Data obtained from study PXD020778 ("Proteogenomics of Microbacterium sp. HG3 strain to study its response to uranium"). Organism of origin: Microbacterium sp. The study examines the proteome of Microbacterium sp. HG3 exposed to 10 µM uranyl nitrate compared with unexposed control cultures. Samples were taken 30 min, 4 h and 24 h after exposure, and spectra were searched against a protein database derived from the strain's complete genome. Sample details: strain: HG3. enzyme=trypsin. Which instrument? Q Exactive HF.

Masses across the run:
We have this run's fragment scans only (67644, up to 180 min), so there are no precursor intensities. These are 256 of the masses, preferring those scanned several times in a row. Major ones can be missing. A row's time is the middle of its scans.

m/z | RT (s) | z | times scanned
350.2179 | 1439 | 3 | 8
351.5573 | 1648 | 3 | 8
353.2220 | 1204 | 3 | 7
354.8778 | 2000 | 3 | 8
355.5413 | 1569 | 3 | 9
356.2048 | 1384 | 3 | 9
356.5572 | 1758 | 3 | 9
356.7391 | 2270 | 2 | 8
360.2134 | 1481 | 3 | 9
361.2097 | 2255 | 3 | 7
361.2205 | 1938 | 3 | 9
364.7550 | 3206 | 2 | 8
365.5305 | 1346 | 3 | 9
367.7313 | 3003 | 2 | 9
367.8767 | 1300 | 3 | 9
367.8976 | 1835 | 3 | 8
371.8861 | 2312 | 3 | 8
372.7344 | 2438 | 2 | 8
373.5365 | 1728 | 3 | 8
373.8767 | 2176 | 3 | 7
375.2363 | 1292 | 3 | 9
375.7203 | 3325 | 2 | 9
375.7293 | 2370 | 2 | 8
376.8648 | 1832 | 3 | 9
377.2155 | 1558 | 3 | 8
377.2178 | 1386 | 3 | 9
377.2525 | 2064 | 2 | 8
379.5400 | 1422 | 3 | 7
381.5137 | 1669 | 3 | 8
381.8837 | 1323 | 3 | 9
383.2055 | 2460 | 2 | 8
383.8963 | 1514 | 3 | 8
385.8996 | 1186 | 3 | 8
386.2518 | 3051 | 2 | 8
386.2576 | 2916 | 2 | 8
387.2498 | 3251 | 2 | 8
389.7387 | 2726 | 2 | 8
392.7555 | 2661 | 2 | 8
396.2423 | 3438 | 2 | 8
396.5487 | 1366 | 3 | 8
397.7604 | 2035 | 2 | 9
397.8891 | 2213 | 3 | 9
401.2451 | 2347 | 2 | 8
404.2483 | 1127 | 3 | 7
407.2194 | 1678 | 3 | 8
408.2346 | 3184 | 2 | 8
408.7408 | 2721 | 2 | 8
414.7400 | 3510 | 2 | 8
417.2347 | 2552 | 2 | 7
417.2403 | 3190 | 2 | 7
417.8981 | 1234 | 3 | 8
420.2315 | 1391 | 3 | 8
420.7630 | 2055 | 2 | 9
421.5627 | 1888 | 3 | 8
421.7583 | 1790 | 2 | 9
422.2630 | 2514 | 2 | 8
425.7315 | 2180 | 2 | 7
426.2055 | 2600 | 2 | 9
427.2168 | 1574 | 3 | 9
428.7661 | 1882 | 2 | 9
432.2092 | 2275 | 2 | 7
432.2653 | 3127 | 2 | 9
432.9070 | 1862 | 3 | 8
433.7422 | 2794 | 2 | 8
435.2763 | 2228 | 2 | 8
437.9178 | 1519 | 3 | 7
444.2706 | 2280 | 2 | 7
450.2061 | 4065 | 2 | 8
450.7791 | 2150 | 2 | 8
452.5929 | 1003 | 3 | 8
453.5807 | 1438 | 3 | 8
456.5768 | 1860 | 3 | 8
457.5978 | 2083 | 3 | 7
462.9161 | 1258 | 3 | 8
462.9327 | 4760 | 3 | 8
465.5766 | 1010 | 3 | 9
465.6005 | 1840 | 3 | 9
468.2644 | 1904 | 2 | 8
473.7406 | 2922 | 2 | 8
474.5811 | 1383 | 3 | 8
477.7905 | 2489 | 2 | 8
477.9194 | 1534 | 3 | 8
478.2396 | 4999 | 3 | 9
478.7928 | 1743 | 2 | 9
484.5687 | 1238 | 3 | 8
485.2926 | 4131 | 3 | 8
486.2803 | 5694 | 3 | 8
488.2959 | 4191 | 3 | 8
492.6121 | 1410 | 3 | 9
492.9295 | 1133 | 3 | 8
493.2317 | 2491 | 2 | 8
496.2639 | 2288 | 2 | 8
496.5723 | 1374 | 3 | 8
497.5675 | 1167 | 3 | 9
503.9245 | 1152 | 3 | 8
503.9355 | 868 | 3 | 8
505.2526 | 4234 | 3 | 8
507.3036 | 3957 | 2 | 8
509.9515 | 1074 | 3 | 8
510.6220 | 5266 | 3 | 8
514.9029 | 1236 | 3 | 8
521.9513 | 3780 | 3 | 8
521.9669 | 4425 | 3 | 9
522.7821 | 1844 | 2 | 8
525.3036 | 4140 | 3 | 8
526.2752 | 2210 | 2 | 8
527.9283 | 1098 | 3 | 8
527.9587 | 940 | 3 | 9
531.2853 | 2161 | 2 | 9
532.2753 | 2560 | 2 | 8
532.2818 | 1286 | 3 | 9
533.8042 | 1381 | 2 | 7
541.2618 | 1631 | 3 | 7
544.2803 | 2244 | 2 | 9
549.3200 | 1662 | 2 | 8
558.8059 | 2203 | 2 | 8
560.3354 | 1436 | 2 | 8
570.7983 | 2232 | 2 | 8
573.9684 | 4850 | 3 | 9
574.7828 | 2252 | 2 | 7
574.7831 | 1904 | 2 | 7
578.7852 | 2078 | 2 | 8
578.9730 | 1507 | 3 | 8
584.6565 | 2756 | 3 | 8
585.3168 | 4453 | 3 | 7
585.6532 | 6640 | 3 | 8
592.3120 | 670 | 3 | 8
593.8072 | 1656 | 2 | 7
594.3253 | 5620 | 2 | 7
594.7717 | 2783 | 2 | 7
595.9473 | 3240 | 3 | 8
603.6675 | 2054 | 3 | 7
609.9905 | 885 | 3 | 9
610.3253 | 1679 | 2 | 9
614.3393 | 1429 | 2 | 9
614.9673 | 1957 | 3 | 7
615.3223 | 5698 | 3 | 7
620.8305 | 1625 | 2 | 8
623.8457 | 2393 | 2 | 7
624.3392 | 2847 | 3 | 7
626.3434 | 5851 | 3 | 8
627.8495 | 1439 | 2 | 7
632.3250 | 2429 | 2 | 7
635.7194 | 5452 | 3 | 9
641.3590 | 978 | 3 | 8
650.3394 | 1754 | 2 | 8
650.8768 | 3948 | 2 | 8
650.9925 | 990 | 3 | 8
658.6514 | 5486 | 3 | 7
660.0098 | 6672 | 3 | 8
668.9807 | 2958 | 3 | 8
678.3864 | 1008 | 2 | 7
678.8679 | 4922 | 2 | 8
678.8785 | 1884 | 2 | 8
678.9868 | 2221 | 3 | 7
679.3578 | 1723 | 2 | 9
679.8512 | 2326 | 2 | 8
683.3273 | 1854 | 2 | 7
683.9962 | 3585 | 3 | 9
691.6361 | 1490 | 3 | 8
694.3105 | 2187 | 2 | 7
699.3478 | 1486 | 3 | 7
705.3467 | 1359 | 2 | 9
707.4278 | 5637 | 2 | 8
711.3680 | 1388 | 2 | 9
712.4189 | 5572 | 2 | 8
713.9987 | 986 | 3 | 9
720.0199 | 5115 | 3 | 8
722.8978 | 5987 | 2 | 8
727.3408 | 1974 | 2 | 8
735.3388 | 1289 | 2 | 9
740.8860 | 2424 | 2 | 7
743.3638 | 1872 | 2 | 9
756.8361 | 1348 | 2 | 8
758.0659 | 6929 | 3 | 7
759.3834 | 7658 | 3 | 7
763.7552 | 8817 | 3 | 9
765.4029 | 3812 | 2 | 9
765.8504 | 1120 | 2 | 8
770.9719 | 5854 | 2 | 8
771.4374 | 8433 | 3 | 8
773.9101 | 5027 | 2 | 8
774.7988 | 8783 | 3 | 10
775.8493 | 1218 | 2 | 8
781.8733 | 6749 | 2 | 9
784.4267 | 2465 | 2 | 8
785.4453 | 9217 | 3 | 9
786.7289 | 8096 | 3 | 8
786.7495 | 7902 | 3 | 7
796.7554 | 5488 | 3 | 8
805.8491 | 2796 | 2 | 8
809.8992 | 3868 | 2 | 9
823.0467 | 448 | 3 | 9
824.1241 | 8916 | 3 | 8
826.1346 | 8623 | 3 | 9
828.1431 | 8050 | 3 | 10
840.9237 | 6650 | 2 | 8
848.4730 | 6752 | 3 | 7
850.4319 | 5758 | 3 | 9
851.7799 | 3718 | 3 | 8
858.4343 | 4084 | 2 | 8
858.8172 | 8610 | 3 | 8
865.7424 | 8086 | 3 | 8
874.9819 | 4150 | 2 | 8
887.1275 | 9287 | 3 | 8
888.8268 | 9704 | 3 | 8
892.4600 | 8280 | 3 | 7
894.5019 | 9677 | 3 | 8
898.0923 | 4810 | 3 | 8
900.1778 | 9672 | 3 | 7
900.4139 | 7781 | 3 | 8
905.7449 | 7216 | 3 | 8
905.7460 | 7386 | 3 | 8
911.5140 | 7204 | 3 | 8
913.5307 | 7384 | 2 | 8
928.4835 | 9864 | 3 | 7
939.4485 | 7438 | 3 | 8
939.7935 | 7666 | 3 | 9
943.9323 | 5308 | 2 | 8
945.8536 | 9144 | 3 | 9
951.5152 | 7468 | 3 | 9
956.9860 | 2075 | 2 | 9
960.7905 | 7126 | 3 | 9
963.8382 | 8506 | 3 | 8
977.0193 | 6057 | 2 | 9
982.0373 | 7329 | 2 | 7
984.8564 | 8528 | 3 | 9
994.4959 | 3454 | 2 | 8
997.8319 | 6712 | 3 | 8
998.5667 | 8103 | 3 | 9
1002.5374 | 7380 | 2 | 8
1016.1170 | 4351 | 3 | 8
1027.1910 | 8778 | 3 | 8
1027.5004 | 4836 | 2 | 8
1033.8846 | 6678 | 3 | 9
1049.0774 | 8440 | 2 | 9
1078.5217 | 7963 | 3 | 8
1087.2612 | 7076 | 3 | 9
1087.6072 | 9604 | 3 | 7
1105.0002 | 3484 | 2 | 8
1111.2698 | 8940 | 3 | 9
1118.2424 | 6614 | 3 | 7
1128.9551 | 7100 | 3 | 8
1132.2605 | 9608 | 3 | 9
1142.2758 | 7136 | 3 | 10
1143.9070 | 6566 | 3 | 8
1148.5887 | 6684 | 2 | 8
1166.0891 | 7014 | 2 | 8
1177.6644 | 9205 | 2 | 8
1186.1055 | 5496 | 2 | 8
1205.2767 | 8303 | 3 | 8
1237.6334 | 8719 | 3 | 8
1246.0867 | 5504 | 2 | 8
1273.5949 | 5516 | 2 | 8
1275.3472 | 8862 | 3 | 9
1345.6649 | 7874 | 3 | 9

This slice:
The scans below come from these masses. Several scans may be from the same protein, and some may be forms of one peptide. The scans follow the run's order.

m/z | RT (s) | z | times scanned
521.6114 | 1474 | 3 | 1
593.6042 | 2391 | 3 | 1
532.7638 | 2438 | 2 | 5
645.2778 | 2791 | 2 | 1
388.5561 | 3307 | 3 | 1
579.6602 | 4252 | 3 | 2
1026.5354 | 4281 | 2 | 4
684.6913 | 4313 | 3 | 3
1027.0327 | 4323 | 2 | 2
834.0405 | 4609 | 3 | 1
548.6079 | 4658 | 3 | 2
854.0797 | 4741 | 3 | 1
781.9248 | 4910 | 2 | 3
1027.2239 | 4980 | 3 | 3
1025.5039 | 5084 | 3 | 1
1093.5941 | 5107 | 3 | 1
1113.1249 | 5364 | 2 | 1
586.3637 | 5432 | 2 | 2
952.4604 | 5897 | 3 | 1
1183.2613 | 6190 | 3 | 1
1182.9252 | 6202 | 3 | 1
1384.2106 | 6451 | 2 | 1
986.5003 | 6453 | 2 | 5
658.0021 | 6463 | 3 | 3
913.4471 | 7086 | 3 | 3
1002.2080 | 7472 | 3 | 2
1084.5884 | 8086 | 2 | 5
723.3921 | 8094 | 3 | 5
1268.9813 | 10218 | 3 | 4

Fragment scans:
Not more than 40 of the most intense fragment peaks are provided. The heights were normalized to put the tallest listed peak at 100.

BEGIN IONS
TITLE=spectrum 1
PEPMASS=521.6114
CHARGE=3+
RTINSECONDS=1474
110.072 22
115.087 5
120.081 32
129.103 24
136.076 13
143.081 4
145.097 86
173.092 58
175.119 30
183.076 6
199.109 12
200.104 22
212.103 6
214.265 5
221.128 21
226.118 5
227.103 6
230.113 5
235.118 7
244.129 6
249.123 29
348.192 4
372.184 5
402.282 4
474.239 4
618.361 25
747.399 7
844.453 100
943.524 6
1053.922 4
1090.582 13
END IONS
Likeliest peptide: TAAQTFVPESEVKR
Reliability: 99%
Peak identities:
- 175.119: y1
- 402.282: y3
- 618.361: y5
- 747.399: y6
- 844.453: y7
- 943.524: y8
- 1090.582: y9
- 173.092: b2
- 244.129: b3
- 372.184: b4
- 226.118: b3-H2O
- 145.097: a2
- 115.087: int. AA-CO
- 143.081: int. AA
- 199.109: int. PE-CO
- 200.104: int. AQ
- 212.103: int. QT-H2O
- 221.128: int. TF-CO
- 227.103: int. PE
- 230.113: int. QT
- 249.123: int. TF
- 348.192: int. TFV
- 120.081: immonium F

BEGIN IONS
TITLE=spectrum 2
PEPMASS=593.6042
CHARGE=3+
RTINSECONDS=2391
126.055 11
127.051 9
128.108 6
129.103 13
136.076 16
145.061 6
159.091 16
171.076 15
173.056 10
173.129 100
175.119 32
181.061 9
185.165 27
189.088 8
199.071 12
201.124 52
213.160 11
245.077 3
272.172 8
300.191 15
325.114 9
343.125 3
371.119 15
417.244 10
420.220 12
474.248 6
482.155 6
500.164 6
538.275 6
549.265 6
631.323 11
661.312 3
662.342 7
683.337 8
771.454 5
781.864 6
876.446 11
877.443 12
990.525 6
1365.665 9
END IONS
Likeliest peptide: ESGDEWQERIESSAR
Reliability: 99%
Peak identities:
- 175.119: y1
- 420.220: y4
- 549.265: y5
- 662.342: y6
- 474.248: y8++
- 538.275: y9++
- 631.323: y10++
- 781.864: y13++
- 199.071: b2-H2O
- 371.119: b4-H2O
- 500.164: b5-H2O
- 189.088: a2
- 159.091: immonium W
Probable second peptide in the scan: SIVISGGSSLSKEDIER, charge 3, m/z 592.98; its peaks: b2 201.124, b3 300.191, y3 417.244, y5 661.312, y7 876.446

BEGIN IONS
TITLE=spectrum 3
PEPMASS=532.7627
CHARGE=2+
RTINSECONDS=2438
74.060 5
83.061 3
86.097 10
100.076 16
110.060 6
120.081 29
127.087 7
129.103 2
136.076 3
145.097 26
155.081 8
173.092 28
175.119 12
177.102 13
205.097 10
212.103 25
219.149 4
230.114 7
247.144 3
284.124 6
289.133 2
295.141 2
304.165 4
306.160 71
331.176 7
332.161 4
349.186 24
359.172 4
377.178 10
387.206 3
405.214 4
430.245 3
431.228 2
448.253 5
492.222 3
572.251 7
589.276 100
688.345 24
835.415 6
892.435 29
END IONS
Likeliest peptide: ATGFVPADMR
Reliability: 99%
Peak identities:
- 175.119: y1
- 306.160: y2
- 492.222: y4
- 589.276: y5
- 295.141: y5++
- 688.345: y6
- 835.415: y7
- 892.435: y8
- 173.092: b2
- 230.114: b3
- 377.178: b4
- 289.133: y2-NH3
- 572.251: y5-NH3
- 155.081: b2-H2O
- 212.103: b3-H2O
- 359.172: b4-H2O
- 145.097: a2
- 349.186: a4
- 177.102: int. GF-CO
- 205.097: int. GF
- 219.149: int. FV-CO
- 247.144: int. FV
- 284.124: int. PAD
- 304.165: int. GFV
- 405.214: int. TGFV
- 74.060: immonium T
- 120.081: immonium F

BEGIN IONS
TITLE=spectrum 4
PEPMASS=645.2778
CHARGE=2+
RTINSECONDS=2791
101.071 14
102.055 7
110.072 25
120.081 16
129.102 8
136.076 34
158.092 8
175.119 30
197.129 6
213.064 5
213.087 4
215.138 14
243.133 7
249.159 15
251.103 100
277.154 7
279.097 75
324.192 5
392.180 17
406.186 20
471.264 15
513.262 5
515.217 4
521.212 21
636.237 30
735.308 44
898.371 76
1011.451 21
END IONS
Likeliest peptide: DYIYVDDC[+57.0215]AR
Reliability: 99%
Peak identities:
- 175.119: y1
- 406.186: y3
- 521.212: y4
- 636.237: y5
- 735.308: y6
- 898.371: y7
- 1011.451: y8
- 279.097: b2
- 392.180: b3
- 158.092: y1-NH3
- 251.103: a2
- 249.159: int. YI-CO
- 277.154: int. YI
- 136.076: immonium Y

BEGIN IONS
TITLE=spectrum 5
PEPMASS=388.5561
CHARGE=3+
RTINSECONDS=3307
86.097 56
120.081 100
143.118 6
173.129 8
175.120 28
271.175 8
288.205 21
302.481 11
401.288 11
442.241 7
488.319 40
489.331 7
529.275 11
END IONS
Likeliest peptide: GRLDSFSLLR
Reliability: 99%
Peak identities:
- 175.120: y1
- 288.205: y2
- 401.288: y3
- 488.319: y4
- 442.241: b4
- 529.275: b5
- 271.175: y2-NH3
- 86.097: immonium L/I
- 120.081: immonium F

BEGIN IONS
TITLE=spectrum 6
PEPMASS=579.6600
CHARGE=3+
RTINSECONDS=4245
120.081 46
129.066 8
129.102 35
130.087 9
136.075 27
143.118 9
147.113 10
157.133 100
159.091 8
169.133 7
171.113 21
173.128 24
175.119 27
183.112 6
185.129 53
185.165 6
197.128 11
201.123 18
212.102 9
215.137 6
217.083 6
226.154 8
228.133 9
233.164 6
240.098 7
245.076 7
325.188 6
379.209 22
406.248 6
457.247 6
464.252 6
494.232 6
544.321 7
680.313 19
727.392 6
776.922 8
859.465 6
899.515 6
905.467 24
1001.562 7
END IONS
Likeliest peptide: ALVDIEIGDVRVPAGGR
Reliability: 45%
Alternatives: AIVDIEIGDVRVPAGGR (confidence 45%)
I/L variants: identical fragment masses.
Peak identities (top candidate):
- 175.119: y1
- 457.247: y5
- 406.248: y8++
- 727.392: y14++
- 776.922: y15++
- 185.129: b2
- 157.133: a2
- 325.188: int. VPAG

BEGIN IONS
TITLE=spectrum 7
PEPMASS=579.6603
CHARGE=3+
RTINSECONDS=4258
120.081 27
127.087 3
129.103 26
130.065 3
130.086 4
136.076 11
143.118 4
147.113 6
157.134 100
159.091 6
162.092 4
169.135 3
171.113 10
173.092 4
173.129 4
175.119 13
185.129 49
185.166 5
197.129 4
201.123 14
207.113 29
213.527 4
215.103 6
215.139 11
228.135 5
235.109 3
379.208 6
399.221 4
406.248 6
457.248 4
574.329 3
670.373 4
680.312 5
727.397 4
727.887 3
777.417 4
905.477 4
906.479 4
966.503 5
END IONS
Likeliest peptide: ALVDIEIGDVRVPAGGR
Reliability: 45%
Alternatives: AIVDIEIGDVRVPAGGR (confidence 45%)
I/L variants: identical fragment masses.
Peak identities (top candidate):
- 175.119: y1
- 457.248: y5
- 406.248: y8++
- 727.397: y14++
- 185.129: b2
- 399.221: b4
- 966.503: y10-NH3
- 157.134: a2
- 143.118: int. IG-CO
- 169.135: int. VP-CO
- 171.113: int. IG
- 197.129: int. VP
- 215.103: int. VD

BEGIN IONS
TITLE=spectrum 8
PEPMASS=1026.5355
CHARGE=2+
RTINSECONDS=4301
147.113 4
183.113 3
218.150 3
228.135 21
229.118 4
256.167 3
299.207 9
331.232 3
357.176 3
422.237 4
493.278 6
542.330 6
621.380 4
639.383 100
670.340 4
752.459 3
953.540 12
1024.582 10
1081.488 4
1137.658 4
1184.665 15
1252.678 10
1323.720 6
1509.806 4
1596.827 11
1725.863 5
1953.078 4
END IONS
Likeliest peptide: AGVVESGEADLASNIPPNLAK
Reliability: 99%
Peak identities:
- 147.113: y1
- 218.150: y2
- 331.232: y3
- 542.330: y5
- 639.383: y6
- 752.459: y7
- 953.540: y9
- 1024.582: y10
- 1137.658: y11
- 1252.678: y12
- 1323.720: y13
- 1509.806: y15
- 1596.827: y16
- 1725.863: y17
- 228.135: b3
- 229.118: int. VE
- 256.167: int. GVV
- 422.237: int. NIPP
- 493.278: int. PPNLA

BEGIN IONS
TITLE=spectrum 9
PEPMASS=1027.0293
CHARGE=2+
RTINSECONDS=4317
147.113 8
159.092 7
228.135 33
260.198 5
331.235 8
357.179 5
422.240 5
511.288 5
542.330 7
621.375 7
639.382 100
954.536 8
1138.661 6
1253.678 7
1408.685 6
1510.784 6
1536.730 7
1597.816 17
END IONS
Relative to scan 8, the neutral mass is about 0.99 Da heavier. Shared peaks include scan 8's b3, y1, y3, y5 and y6. Moved by the same mass: that scan's y9 to 954.536, y11 to 1138.661, y12 to 1253.678, y15 to 1510.784, y16 to 1597.816.
Likeliest peptide: AGVVESGEADLASN[+0.9840]IPPNLAK
Reliability: 90%
Peak identities:
- 147.113: y1
- 331.235: y3
- 542.330: y5
- 639.382: y6
- 954.536: y9
- 1138.661: y11
- 1253.678: y12
- 1510.784: y15
- 1597.816: y16
- 228.135: b3
- 422.240: int. IPPN

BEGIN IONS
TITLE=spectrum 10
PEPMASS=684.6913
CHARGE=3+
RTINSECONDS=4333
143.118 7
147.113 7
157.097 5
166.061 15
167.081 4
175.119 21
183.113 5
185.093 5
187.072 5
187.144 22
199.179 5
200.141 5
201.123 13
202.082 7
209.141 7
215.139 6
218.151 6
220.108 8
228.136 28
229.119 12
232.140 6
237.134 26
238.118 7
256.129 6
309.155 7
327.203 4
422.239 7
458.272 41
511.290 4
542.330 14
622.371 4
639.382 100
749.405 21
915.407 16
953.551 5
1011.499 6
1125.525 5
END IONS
Same neutral mass as scan 8, at another charge. Shared peaks include scan 8's b3, y1, y2, y5, y6 and y9.
Likeliest peptide: AGVVESGEADLASNIPPNLAK
Reliability: 90%
Peak identities:
- 147.113: y1
- 218.151: y2
- 542.330: y5
- 639.382: y6
- 953.551: y9
- 228.136: b3
- 327.203: b4
- 915.407: b10
- 201.123: y2-NH3
- 200.141: a3
- 157.097: int. GV
- 187.072: int. GE
- 202.082: int. SN
- 229.119: int. VE
- 309.155: int. PPN
- 422.239: int. NIPP

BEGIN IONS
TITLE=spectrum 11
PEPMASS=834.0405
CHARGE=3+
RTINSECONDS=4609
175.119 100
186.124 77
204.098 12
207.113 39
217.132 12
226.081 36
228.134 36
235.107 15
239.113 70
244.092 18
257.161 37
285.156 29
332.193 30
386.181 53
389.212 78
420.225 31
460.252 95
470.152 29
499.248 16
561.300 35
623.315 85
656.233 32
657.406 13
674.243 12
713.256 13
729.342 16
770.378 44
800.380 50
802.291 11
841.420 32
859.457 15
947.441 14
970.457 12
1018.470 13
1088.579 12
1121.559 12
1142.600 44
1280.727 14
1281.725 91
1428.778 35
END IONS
Likeliest peptide: ENEDWWAPSKDATEAFYAGKGQ
Reliability: 90%
Peak identities:
- 204.098: y2
- 332.193: y3
- 389.212: y4
- 460.252: y5
- 623.315: y6
- 770.378: y7
- 841.420: y8
- 970.457: y9
- 244.092: b2
- 674.243: b5
- 226.081: b2-H2O
- 470.152: b4-H2O
- 656.233: b5-H2O
- 257.161: int. AGK
- 420.225: int. YAGK
- 499.248: int. PSKDA

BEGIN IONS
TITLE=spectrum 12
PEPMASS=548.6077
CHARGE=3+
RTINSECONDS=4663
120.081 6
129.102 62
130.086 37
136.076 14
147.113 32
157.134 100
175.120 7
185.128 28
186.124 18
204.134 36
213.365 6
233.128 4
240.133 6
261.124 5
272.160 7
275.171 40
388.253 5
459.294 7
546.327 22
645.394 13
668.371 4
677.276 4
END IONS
Likeliest peptide: none found

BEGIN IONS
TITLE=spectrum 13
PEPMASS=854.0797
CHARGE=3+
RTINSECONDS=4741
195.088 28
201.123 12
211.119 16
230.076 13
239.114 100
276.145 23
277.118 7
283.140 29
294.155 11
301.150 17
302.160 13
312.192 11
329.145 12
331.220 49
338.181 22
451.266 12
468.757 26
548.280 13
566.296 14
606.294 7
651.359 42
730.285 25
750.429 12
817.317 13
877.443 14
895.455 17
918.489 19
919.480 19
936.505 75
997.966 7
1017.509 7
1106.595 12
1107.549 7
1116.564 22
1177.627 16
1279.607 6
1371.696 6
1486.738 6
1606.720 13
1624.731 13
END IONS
Likeliest peptide: HTVIDELSPDSDVTDPVFFDRR
Reliability: 90%
Peak identities:
- 331.220: y2
- 936.505: y7
- 468.757: y7++
- 997.966: y17++
- 239.114: b2
- 338.181: b3
- 451.266: b4
- 566.296: b5
- 895.455: b8
- 1107.549: b10
- 1624.731: b15
- 918.489: y7-H2O
- 919.480: y7-NH3
- 548.280: b5-H2O
- 877.443: b8-H2O
- 1606.720: b15-H2O
- 211.119: a2
- 201.123: int. TV
- 606.294: int. PVFFD

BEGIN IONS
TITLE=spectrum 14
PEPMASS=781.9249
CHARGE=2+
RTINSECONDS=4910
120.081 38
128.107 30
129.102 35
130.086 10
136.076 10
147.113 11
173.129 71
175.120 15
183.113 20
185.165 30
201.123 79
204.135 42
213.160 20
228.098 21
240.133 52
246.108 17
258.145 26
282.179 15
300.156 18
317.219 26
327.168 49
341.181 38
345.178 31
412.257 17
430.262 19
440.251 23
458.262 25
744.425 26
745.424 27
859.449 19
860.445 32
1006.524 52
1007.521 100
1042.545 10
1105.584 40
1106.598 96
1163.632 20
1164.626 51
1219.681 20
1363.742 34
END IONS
Likeliest peptide: VTGSIVFDGQELLGK
Reliability: 99%
Peak identities:
- 147.113: y1
- 204.135: y2
- 317.219: y3
- 744.425: y7
- 859.449: y8
- 1006.524: y9
- 1105.584: y10
- 201.123: b2
- 258.145: b3
- 345.178: b4
- 458.262: b5
- 129.102: y1-H2O
- 130.086: y1-NH3
- 183.113: b2-H2O
- 240.133: b3-H2O
- 327.168: b4-H2O
- 440.251: b5-H2O
- 173.129: a2
- 185.165: int. IV-CO
- 213.160: int. IV
- 228.098: int. TGS-H2O
- 246.108: int. TGS
- 120.081: immonium F

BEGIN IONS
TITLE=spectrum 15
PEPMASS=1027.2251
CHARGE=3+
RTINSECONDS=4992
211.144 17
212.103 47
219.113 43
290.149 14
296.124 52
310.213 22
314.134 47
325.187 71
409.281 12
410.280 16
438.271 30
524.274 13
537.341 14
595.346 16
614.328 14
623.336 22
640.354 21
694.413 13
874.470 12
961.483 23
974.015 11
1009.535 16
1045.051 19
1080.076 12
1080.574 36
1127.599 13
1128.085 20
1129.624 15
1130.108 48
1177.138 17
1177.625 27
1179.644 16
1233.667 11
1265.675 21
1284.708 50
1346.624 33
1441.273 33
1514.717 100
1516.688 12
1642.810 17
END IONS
Likeliest peptide: FAAPNLIVGNTILLKPAPQC[+57.0215]PESSTAIEK
Reliability: 90%
Peak identities:
- 961.483: y9
- 1346.624: y12
- 1514.717: y14
- 1642.810: y15
- 1127.599: y21++
- 1233.667: y23++
- 219.113: b2
- 290.149: b3
- 614.328: b6
- 1080.574: b11-H2O
- 296.124: int. PES-H2O
- 314.134: int. PES
- 325.187: int. PNL
- 438.271: int. PNLI
- 537.341: int. PNLIV

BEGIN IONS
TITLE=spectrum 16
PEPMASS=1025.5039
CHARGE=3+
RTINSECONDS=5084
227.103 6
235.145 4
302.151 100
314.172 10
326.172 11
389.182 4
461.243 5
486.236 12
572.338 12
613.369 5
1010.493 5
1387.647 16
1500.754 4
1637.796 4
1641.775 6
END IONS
Likeliest peptide: VYDPIVRGEAGDDIHGVFLKDYEPSPW
Reliability: 60%
Peak identities:
- 302.151: y2
- 389.182: y3
- 486.236: y4
- 1387.647: b13
- 1637.796: b15
- 235.145: a2
- 227.103: int. EP
- 326.172: int. DPI
Probable second peptide in the scan: AIEFVPEVVNGYNPDVTTYDYDPEKAK, charge 3, m/z 1025.16; its peaks: b3 314.172, b4 461.243, y5 572.338, y14 1641.775

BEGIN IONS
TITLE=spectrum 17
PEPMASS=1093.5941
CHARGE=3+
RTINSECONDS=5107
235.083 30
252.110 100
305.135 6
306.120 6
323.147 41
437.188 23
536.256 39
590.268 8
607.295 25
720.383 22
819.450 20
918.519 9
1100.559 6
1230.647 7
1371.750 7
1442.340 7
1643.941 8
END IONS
Likeliest peptide: NHANVAIVVSPQSYPGIIAAIGEGGTSLTQRR isolated at M+2
Reliability: 35%
Alternatives: NHANVAIVVSPQSYPAVIAAIADGGTTLSQRR isolated at M+2 (confidence 35%); NHANVAIVVSPQSYPGIIAAIGEGGTSLTQ[+0.9840]RR isolated at M+1 (confidence 15%)
Peak identities (top candidate):
- 252.110: b2
- 323.147: b3
- 437.188: b4
- 536.256: b5
- 607.295: b6
- 720.383: b7
- 819.450: b8
- 918.519: b9
- 1230.647: b12
- 235.083: b2-NH3
- 305.135: b3-H2O
- 306.120: b3-NH3
- 590.268: b6-NH3

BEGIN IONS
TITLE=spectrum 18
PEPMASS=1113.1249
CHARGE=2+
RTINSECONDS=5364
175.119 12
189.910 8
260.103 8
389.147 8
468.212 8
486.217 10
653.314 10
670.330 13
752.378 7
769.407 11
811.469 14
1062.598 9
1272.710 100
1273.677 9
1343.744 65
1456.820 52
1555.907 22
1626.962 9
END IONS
Likeliest peptide: QIDELAVLAPLHNPANLAGIR
Reliability: 90%
Peak identities:
- 175.119: y1
- 811.469: y8
- 1062.598: y10
- 1272.710: y12
- 1343.744: y13
- 1456.820: y14
- 1555.907: y15
- 1626.962: y16
- 486.217: b4
- 670.330: b6
- 769.407: b7
- 468.212: b4-H2O
- 653.314: b6-NH3
- 752.378: b7-NH3

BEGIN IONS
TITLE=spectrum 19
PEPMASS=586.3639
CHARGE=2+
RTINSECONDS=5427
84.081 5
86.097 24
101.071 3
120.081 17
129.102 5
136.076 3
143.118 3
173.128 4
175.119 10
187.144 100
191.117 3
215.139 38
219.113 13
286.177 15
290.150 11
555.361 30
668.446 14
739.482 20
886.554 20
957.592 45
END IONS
Likeliest peptide: TIAFALPLVAR
Reliability: 99%
Peak identities:
- 175.119: y1
- 555.361: y5
- 668.446: y6
- 739.482: y7
- 886.554: y8
- 957.592: y9
- 215.139: b2
- 286.177: b3
- 187.144: a2
- 191.117: int. AF-CO
- 219.113: int. AF
- 290.150: int. AFA
- 86.097: immonium L/I
- 120.081: immonium F

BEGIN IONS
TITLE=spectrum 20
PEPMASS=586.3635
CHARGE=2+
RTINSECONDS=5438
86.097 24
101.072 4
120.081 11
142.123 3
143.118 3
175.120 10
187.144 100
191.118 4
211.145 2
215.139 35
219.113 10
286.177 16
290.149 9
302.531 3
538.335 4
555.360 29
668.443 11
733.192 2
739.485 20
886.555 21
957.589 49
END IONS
Same precursor as scan 19 and at about the same time. Recurring here: scan 19's b2, b3, y1, y5, y6, y7, y8 and y9.
Likeliest peptide: TIAFALPLVAR
Reliability: 99%
Peak identities:
- 175.120: y1
- 555.360: y5
- 668.443: y6
- 739.485: y7
- 886.555: y8
- 957.589: y9
- 215.139: b2
- 286.177: b3
- 538.335: y5-NH3
- 187.144: a2
- 191.118: int. AF-CO
- 211.145: int. LP
- 219.113: int. AF
- 290.149: int. AFA
- 86.097: immonium L/I
- 120.081: immonium F

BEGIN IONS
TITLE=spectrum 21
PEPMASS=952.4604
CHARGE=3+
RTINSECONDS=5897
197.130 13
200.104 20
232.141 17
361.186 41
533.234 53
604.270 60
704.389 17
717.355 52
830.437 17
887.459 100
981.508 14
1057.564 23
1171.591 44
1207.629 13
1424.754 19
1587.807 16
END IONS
Likeliest peptide: TRFWLGGYGPAM[+15.9949]DGSADGIGLLAGDEGR
Reliability: 90%
Peak identities:
- 232.141: y2
- 361.186: y3
- 533.234: y5
- 604.270: y6
- 717.355: y7
- 830.437: y8
- 887.459: y9
- 1057.564: y11
- 704.389: b5
- 981.508: b8

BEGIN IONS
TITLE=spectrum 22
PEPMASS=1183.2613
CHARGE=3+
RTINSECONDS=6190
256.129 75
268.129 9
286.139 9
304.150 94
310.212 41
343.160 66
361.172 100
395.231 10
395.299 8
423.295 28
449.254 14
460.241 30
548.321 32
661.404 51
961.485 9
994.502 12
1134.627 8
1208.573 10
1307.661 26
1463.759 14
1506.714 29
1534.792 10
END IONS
Likeliest peptide: THPIVLPTVDVAELGVADRLGLSDEDDEEVGPTS isolated at M+2
Reliability: 60%
Peak identities:
- 304.150: y3
- 361.172: y4
- 460.241: y5
- 449.254: b4
- 548.321: b5
- 661.404: b6
- 286.139: y3-H2O
- 343.160: y4-H2O
- 256.129: int. GPT
- 310.212: int. PIV
- 423.295: int. PIVL

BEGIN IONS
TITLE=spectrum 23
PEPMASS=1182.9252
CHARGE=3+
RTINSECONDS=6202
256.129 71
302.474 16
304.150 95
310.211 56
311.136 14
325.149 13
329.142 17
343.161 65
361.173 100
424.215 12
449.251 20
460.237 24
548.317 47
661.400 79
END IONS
Likeliest peptide: THPIVLPTVDVAELGVADRLGLSDEDDEEVGPTS isolated at M+1
Reliability: 60%
Peak identities:
- 304.150: y3
- 361.173: y4
- 460.237: y5
- 449.251: b4
- 548.317: b5
- 661.400: b6
- 343.161: y4-H2O
- 256.129: int. GPT
- 310.211: int. PIV

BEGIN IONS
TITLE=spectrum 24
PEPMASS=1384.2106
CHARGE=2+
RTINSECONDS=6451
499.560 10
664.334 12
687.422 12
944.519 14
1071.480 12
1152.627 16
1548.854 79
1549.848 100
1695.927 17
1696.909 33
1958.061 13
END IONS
Likeliest peptide: AFDYLAENFFPVTVHAGEAAGLASIR isolated at M+1
Reliability: 60%
Peak identities:
- 687.422: y7
- 944.519: y10
- 1152.627: y12
- 1548.854: y16
- 1695.927: y17
- 1071.480: b9
- 1549.848: y16 isotope

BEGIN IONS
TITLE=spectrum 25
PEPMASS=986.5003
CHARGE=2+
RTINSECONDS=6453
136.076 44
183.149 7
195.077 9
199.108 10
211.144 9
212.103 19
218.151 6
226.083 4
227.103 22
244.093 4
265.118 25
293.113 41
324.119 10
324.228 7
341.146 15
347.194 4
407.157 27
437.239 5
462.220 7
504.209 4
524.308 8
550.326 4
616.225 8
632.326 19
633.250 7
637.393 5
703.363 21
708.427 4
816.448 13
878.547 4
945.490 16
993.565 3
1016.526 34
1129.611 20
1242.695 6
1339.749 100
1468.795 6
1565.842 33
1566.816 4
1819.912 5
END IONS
Likeliest peptide: YENPEPLLAEIAGLDEAK
Reliability: 99%
Peak identities:
- 218.151: y2
- 347.194: y3
- 462.220: y4
- 632.326: y6
- 703.363: y7
- 816.448: y8
- 945.490: y9
- 1016.526: y10
- 1129.611: y11
- 1242.695: y12
- 1339.749: y13
- 1468.795: y14
- 1565.842: y15
- 293.113: b2
- 407.157: b3
- 504.209: b4
- 633.250: b5
- 616.225: b5-NH3
- 265.118: a2
- 183.149: int. PL-CO
- 199.108: int. PE-CO
- 211.144: int. PL
- 212.103: int. NP
- 226.083: int. EN-H2O
- 227.103: int. PE
- 244.093: int. EN
- 324.228: int. PLL
- 341.146: int. ENP
- 437.239: int. PEPL
- 524.308: int. PLLAE
- 550.326: int. PEPLL
- 637.393: int. PLLAEI
- 136.076: immonium Y

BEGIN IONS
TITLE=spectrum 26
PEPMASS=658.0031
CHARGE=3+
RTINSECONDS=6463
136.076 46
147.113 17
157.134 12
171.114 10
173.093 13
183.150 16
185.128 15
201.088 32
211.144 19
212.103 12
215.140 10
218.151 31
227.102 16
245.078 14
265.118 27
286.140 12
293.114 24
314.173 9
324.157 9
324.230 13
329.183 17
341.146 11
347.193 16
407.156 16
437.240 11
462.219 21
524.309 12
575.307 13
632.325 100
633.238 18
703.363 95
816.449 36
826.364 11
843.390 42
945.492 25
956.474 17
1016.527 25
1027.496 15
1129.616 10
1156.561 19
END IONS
Same neutral mass as scan 25, in a different charge state and at about the same time. The peaks in common include that scan's y3, y4, y6, y7, y8, y9, y10 and y11.
Likeliest peptide: YENPEPLLAEIAGLDEAK
Reliability: 99%
Peak identities:
- 147.113: y1
- 218.151: y2
- 347.193: y3
- 462.219: y4
- 575.307: y5
- 632.325: y6
- 703.363: y7
- 816.449: y8
- 945.492: y9
- 1016.527: y10
- 1129.616: y11
- 293.114: b2
- 407.156: b3
- 843.390: b7
- 956.474: b8
- 1156.561: b10
- 329.183: y3-H2O
- 826.364: b7-NH3
- 265.118: a2
- 157.134: int. LA-CO
- 171.114: int. GL
- 173.093: int. AE-CO
- 183.150: int. PL-CO
- 185.128: int. LA
- 201.088: int. AE
- 211.144: int. PL
- 212.103: int. NP
- 227.102: int. PE
- 245.078: int. DE
- 286.140: int. GLD
- 314.173: int. LAE
- 324.157: int. PEP
- 324.230: int. PLL
- 341.146: int. ENP
- 437.240: int. PEPL
- 524.309: int. PLLAE
- 136.076: immonium Y

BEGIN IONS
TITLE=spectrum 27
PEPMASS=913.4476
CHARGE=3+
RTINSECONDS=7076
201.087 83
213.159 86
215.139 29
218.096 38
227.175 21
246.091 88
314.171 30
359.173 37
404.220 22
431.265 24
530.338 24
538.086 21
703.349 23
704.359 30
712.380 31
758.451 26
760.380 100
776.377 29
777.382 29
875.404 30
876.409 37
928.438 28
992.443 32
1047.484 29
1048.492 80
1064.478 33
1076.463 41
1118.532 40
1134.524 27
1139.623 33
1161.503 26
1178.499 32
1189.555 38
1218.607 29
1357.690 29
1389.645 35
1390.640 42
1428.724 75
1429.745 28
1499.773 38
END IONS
Likeliest peptide: unassigned

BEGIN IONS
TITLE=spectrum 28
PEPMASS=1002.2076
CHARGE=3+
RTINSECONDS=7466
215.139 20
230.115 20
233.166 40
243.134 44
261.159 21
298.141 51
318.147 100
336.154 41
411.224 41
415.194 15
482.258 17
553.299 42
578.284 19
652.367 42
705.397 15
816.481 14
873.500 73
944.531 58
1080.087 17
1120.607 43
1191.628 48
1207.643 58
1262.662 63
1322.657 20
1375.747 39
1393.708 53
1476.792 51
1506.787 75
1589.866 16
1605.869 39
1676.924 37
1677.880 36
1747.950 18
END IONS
Likeliest peptide: STFLELGVPAELAAVLADSGKTEAFAIQR
Reliability: 90%
Peak identities:
- 705.397: y6
- 1120.607: y10
- 1207.643: y11
- 1322.657: y12
- 1393.708: y13
- 1506.787: y14
- 1605.869: y15
- 1676.924: y16
- 1747.950: y17
- 336.154: b3
- 578.284: b5
- 318.147: b3-H2O
- 215.139: int. LE-CO
- 233.166: int. FL-CO
- 243.134: int. LE
- 261.159: int. FL
- 298.141: int. PAE
- 411.224: int. PAEL
- 482.258: int. PAELA
- 553.299: int. PAELAA
Probable second peptide in the scan: TQGGAITLAALEVAEFVDAK, charge 2, m/z 1002.54; its peaks: b2 230.115, b5 415.194, y11 1191.628, y12 1262.662, y13 1375.747, y14 1476.792

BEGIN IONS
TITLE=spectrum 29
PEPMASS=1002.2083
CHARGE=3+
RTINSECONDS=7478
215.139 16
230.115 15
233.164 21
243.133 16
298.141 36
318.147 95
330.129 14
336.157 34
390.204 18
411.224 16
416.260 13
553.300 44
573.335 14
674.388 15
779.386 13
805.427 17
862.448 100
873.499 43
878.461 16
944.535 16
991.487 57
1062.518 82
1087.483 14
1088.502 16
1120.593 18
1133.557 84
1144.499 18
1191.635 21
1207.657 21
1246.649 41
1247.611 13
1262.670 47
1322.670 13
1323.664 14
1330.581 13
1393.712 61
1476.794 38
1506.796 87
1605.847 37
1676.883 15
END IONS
The same precursor as scan 28 and at about the same time. The peaks in common include scan 28's b3, y10, y11, y12, y13, y14 and y15.
Likeliest peptide: STFLELGVPAELAAVLADSGKTEAFAIQR
Reliability: 90%
Peak identities:
- 416.260: y3
- 1120.593: y10
- 1207.657: y11
- 1322.670: y12
- 1393.712: y13
- 1506.796: y14
- 1605.847: y15
- 1676.883: y16
- 336.157: b3
- 318.147: b3-H2O
- 298.141: int. PAE
- 390.204: int. FLE
- 411.224: int. PAEL
- 553.300: int. PAELAA
- 1323.664: y12 isotope
Probable second peptide in the scan: FIM[+15.9949]HGDGELAGWVDDVIAAEGMTADIVR, charge 3, m/z 1002.15; its peaks: y5 573.335, y6 674.388, y7 805.427, y8 862.448, y9 991.487, b10 1087.483, y11 1133.557, y12 1246.649, b12 1330.581

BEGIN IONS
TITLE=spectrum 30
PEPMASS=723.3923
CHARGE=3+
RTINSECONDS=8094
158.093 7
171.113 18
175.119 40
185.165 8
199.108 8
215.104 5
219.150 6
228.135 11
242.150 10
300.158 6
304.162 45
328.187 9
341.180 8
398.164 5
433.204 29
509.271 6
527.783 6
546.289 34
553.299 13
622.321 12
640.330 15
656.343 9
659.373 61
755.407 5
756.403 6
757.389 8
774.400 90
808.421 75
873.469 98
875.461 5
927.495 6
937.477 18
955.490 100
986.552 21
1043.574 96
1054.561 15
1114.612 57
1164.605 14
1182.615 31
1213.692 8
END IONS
Likeliest peptide: TPTPGVSPAFVAGIVDLIEER
Reliability: 98%
Peak identities:
- 175.119: y1
- 304.162: y2
- 433.204: y3
- 546.289: y4
- 659.373: y5
- 774.400: y6
- 873.469: y7
- 986.552: y8
- 1043.574: y9
- 1114.612: y10
- 199.108: b2
- 300.158: b3
- 553.299: b6
- 640.330: b7
- 808.421: b9
- 955.490: b10
- 1054.561: b11
- 1182.615: b13
- 158.093: y1-NH3
- 622.321: b7-H2O
- 937.477: b10-H2O
- 1164.605: b13-H2O
- 171.113: a2
- 927.495: a10
- 215.104: int. VD
- 228.135: int. VAG
- 242.150: int. AGI
- 328.187: int. IVD
- 341.180: int. PGVS
- 509.271: int. PGVSPA

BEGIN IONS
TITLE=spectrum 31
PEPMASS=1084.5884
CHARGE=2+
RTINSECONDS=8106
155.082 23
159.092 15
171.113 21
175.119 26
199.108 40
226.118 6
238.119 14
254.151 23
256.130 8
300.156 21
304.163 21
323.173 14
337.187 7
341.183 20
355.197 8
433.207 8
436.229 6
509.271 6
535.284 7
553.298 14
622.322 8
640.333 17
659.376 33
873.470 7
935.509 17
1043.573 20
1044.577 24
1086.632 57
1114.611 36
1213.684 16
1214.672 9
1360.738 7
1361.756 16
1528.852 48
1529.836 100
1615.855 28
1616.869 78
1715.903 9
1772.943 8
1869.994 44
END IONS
Same neutral mass as scan 30, at another charge and at about the same time. Recurring here: that scan's b7, y1, y2, y3, y5, y7, y9 and y10.
Likeliest peptide: TPTPGVSPAFVAGIVDLIEER
Reliability: 99%
Peak identities:
- 175.119: y1
- 304.163: y2
- 433.207: y3
- 659.376: y5
- 873.470: y7
- 1043.573: y9
- 1114.611: y10
- 1213.684: y11
- 1360.738: y12
- 1528.852: y14
- 1615.855: y15
- 199.108: b2
- 300.156: b3
- 553.298: b6
- 640.333: b7
- 535.284: b6-H2O
- 622.322: b7-H2O
- 171.113: a2
- 155.082: int. PG
- 238.119: int. TPG-H2O
- 254.151: int. PGV
- 256.130: int. TPG
- 341.183: int. PGVS
- 355.197: int. TPGV
- 509.271: int. PGVSPA
- 1044.577: y9 isotope

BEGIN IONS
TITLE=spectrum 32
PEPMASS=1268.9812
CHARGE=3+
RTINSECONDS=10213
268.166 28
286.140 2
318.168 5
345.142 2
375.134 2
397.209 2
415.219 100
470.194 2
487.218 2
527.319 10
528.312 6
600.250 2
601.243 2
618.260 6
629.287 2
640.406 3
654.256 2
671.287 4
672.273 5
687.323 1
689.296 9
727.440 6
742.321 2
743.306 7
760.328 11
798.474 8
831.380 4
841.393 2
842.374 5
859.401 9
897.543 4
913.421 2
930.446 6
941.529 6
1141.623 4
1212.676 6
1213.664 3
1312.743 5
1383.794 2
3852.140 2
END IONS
Likeliest peptide: MNETAAAAVAGTATVADIFTTAQDTAVASLKDLGLPVAE
Reliability: 90%
Peak identities:
- 318.168: y3
- 415.219: y4
- 528.312: y5
- 941.529: y9
- 1212.676: y12
- 375.134: b3
- 618.260: b6
- 689.296: b7
- 760.328: b8
- 859.401: b9
- 930.446: b10
- 397.209: y4-H2O
- 600.250: b6-H2O
- 671.287: b7-H2O
- 672.273: b7-NH3
- 742.321: b8-H2O
- 743.306: b8-NH3
- 841.393: b9-H2O
- 842.374: b9-NH3
- 913.421: b10-NH3
- 268.166: int. GLP
- 286.140: int. VAD
- 345.142: int. NET

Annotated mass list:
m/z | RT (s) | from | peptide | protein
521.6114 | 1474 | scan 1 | TAAQTFVPESEVKR | -
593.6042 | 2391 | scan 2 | ESGDEWQERIESSAR | -
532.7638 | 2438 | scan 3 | ATGFVPADMR | -
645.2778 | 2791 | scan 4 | DYIYVDDC[+57.0215]AR | -
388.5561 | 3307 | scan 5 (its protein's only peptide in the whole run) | GRLDSFSLLR | PucR family transcriptional regulator (A0A4Y4B925) (rests on one peptide)
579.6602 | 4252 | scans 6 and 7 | ALVDIEIGDVRVPAGGR (I or L uncertain) | -
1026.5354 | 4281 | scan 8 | AGVVESGEADLASNIPPNLAK | -
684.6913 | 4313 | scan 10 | AGVVESGEADLASNIPPNLAK | -
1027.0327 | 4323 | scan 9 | AGVVESGEADLASN[+0.9840]IPPNLAK | -
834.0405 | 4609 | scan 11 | ENEDWWAPSKDATEAFYAGKGQ | -
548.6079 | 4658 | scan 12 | unknown | -
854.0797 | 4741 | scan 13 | HTVIDELSPDSDVTDPVFFDRR | -
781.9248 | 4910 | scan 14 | VTGSIVFDGQELLGK | -
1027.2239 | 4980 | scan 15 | FAAPNLIVGNTILLKPAPQC[+57.0215]PESSTAIEK | -
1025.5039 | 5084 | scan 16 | VYDPIVRGEAGDDIHGVFLKDYEPSPW (uncertain) | -
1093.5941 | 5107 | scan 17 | NHANVAIVVSPQSYPGIIAAIGEGGTSLTQRR isolated at M+2 (only a guess) | -
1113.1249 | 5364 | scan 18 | QIDELAVLAPLHNPANLAGIR | -
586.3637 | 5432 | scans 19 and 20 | TIAFALPLVAR | DEAD/DEAH box helicase (A0AAJ5V6W4)
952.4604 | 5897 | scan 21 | TRFWLGGYGPAM[+15.9949]DGSADGIGLLAGDEGR | -
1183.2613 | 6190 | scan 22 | THPIVLPTVDVAELGVADRLGLSDEDDEEVGPTS isolated at M+2 (uncertain) | -
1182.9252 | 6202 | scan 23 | THPIVLPTVDVAELGVADRLGLSDEDDEEVGPTS isolated at M+1 (uncertain) | -
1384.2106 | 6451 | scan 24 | AFDYLAENFFPVTVHAGEAAGLASIR isolated at M+1 (uncertain) | -
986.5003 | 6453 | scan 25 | YENPEPLLAEIAGLDEAK | -
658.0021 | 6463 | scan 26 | YENPEPLLAEIAGLDEAK | -
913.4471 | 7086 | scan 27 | unknown | -
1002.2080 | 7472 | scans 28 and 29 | STFLELGVPAELAAVLADSGKTEAFAIQR | DEAD/DEAH box helicase (A0AAJ5V6W4)
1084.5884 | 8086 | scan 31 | TPTPGVSPAFVAGIVDLIEER | -
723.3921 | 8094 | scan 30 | TPTPGVSPAFVAGIVDLIEER | -
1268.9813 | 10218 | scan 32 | MNETAAAAVAGTATVADIFTTAQDTAVASLKDLGLPVAE | -

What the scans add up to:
- Scans 19, 20, 28 and 29: 2 peptides of DEAD/DEAH box helicase (PWF71_11020, A0AAJ5V6W4, Microbacterium maritypicum). These scans cover residues 2-30 and 53-63 of its 459 residues.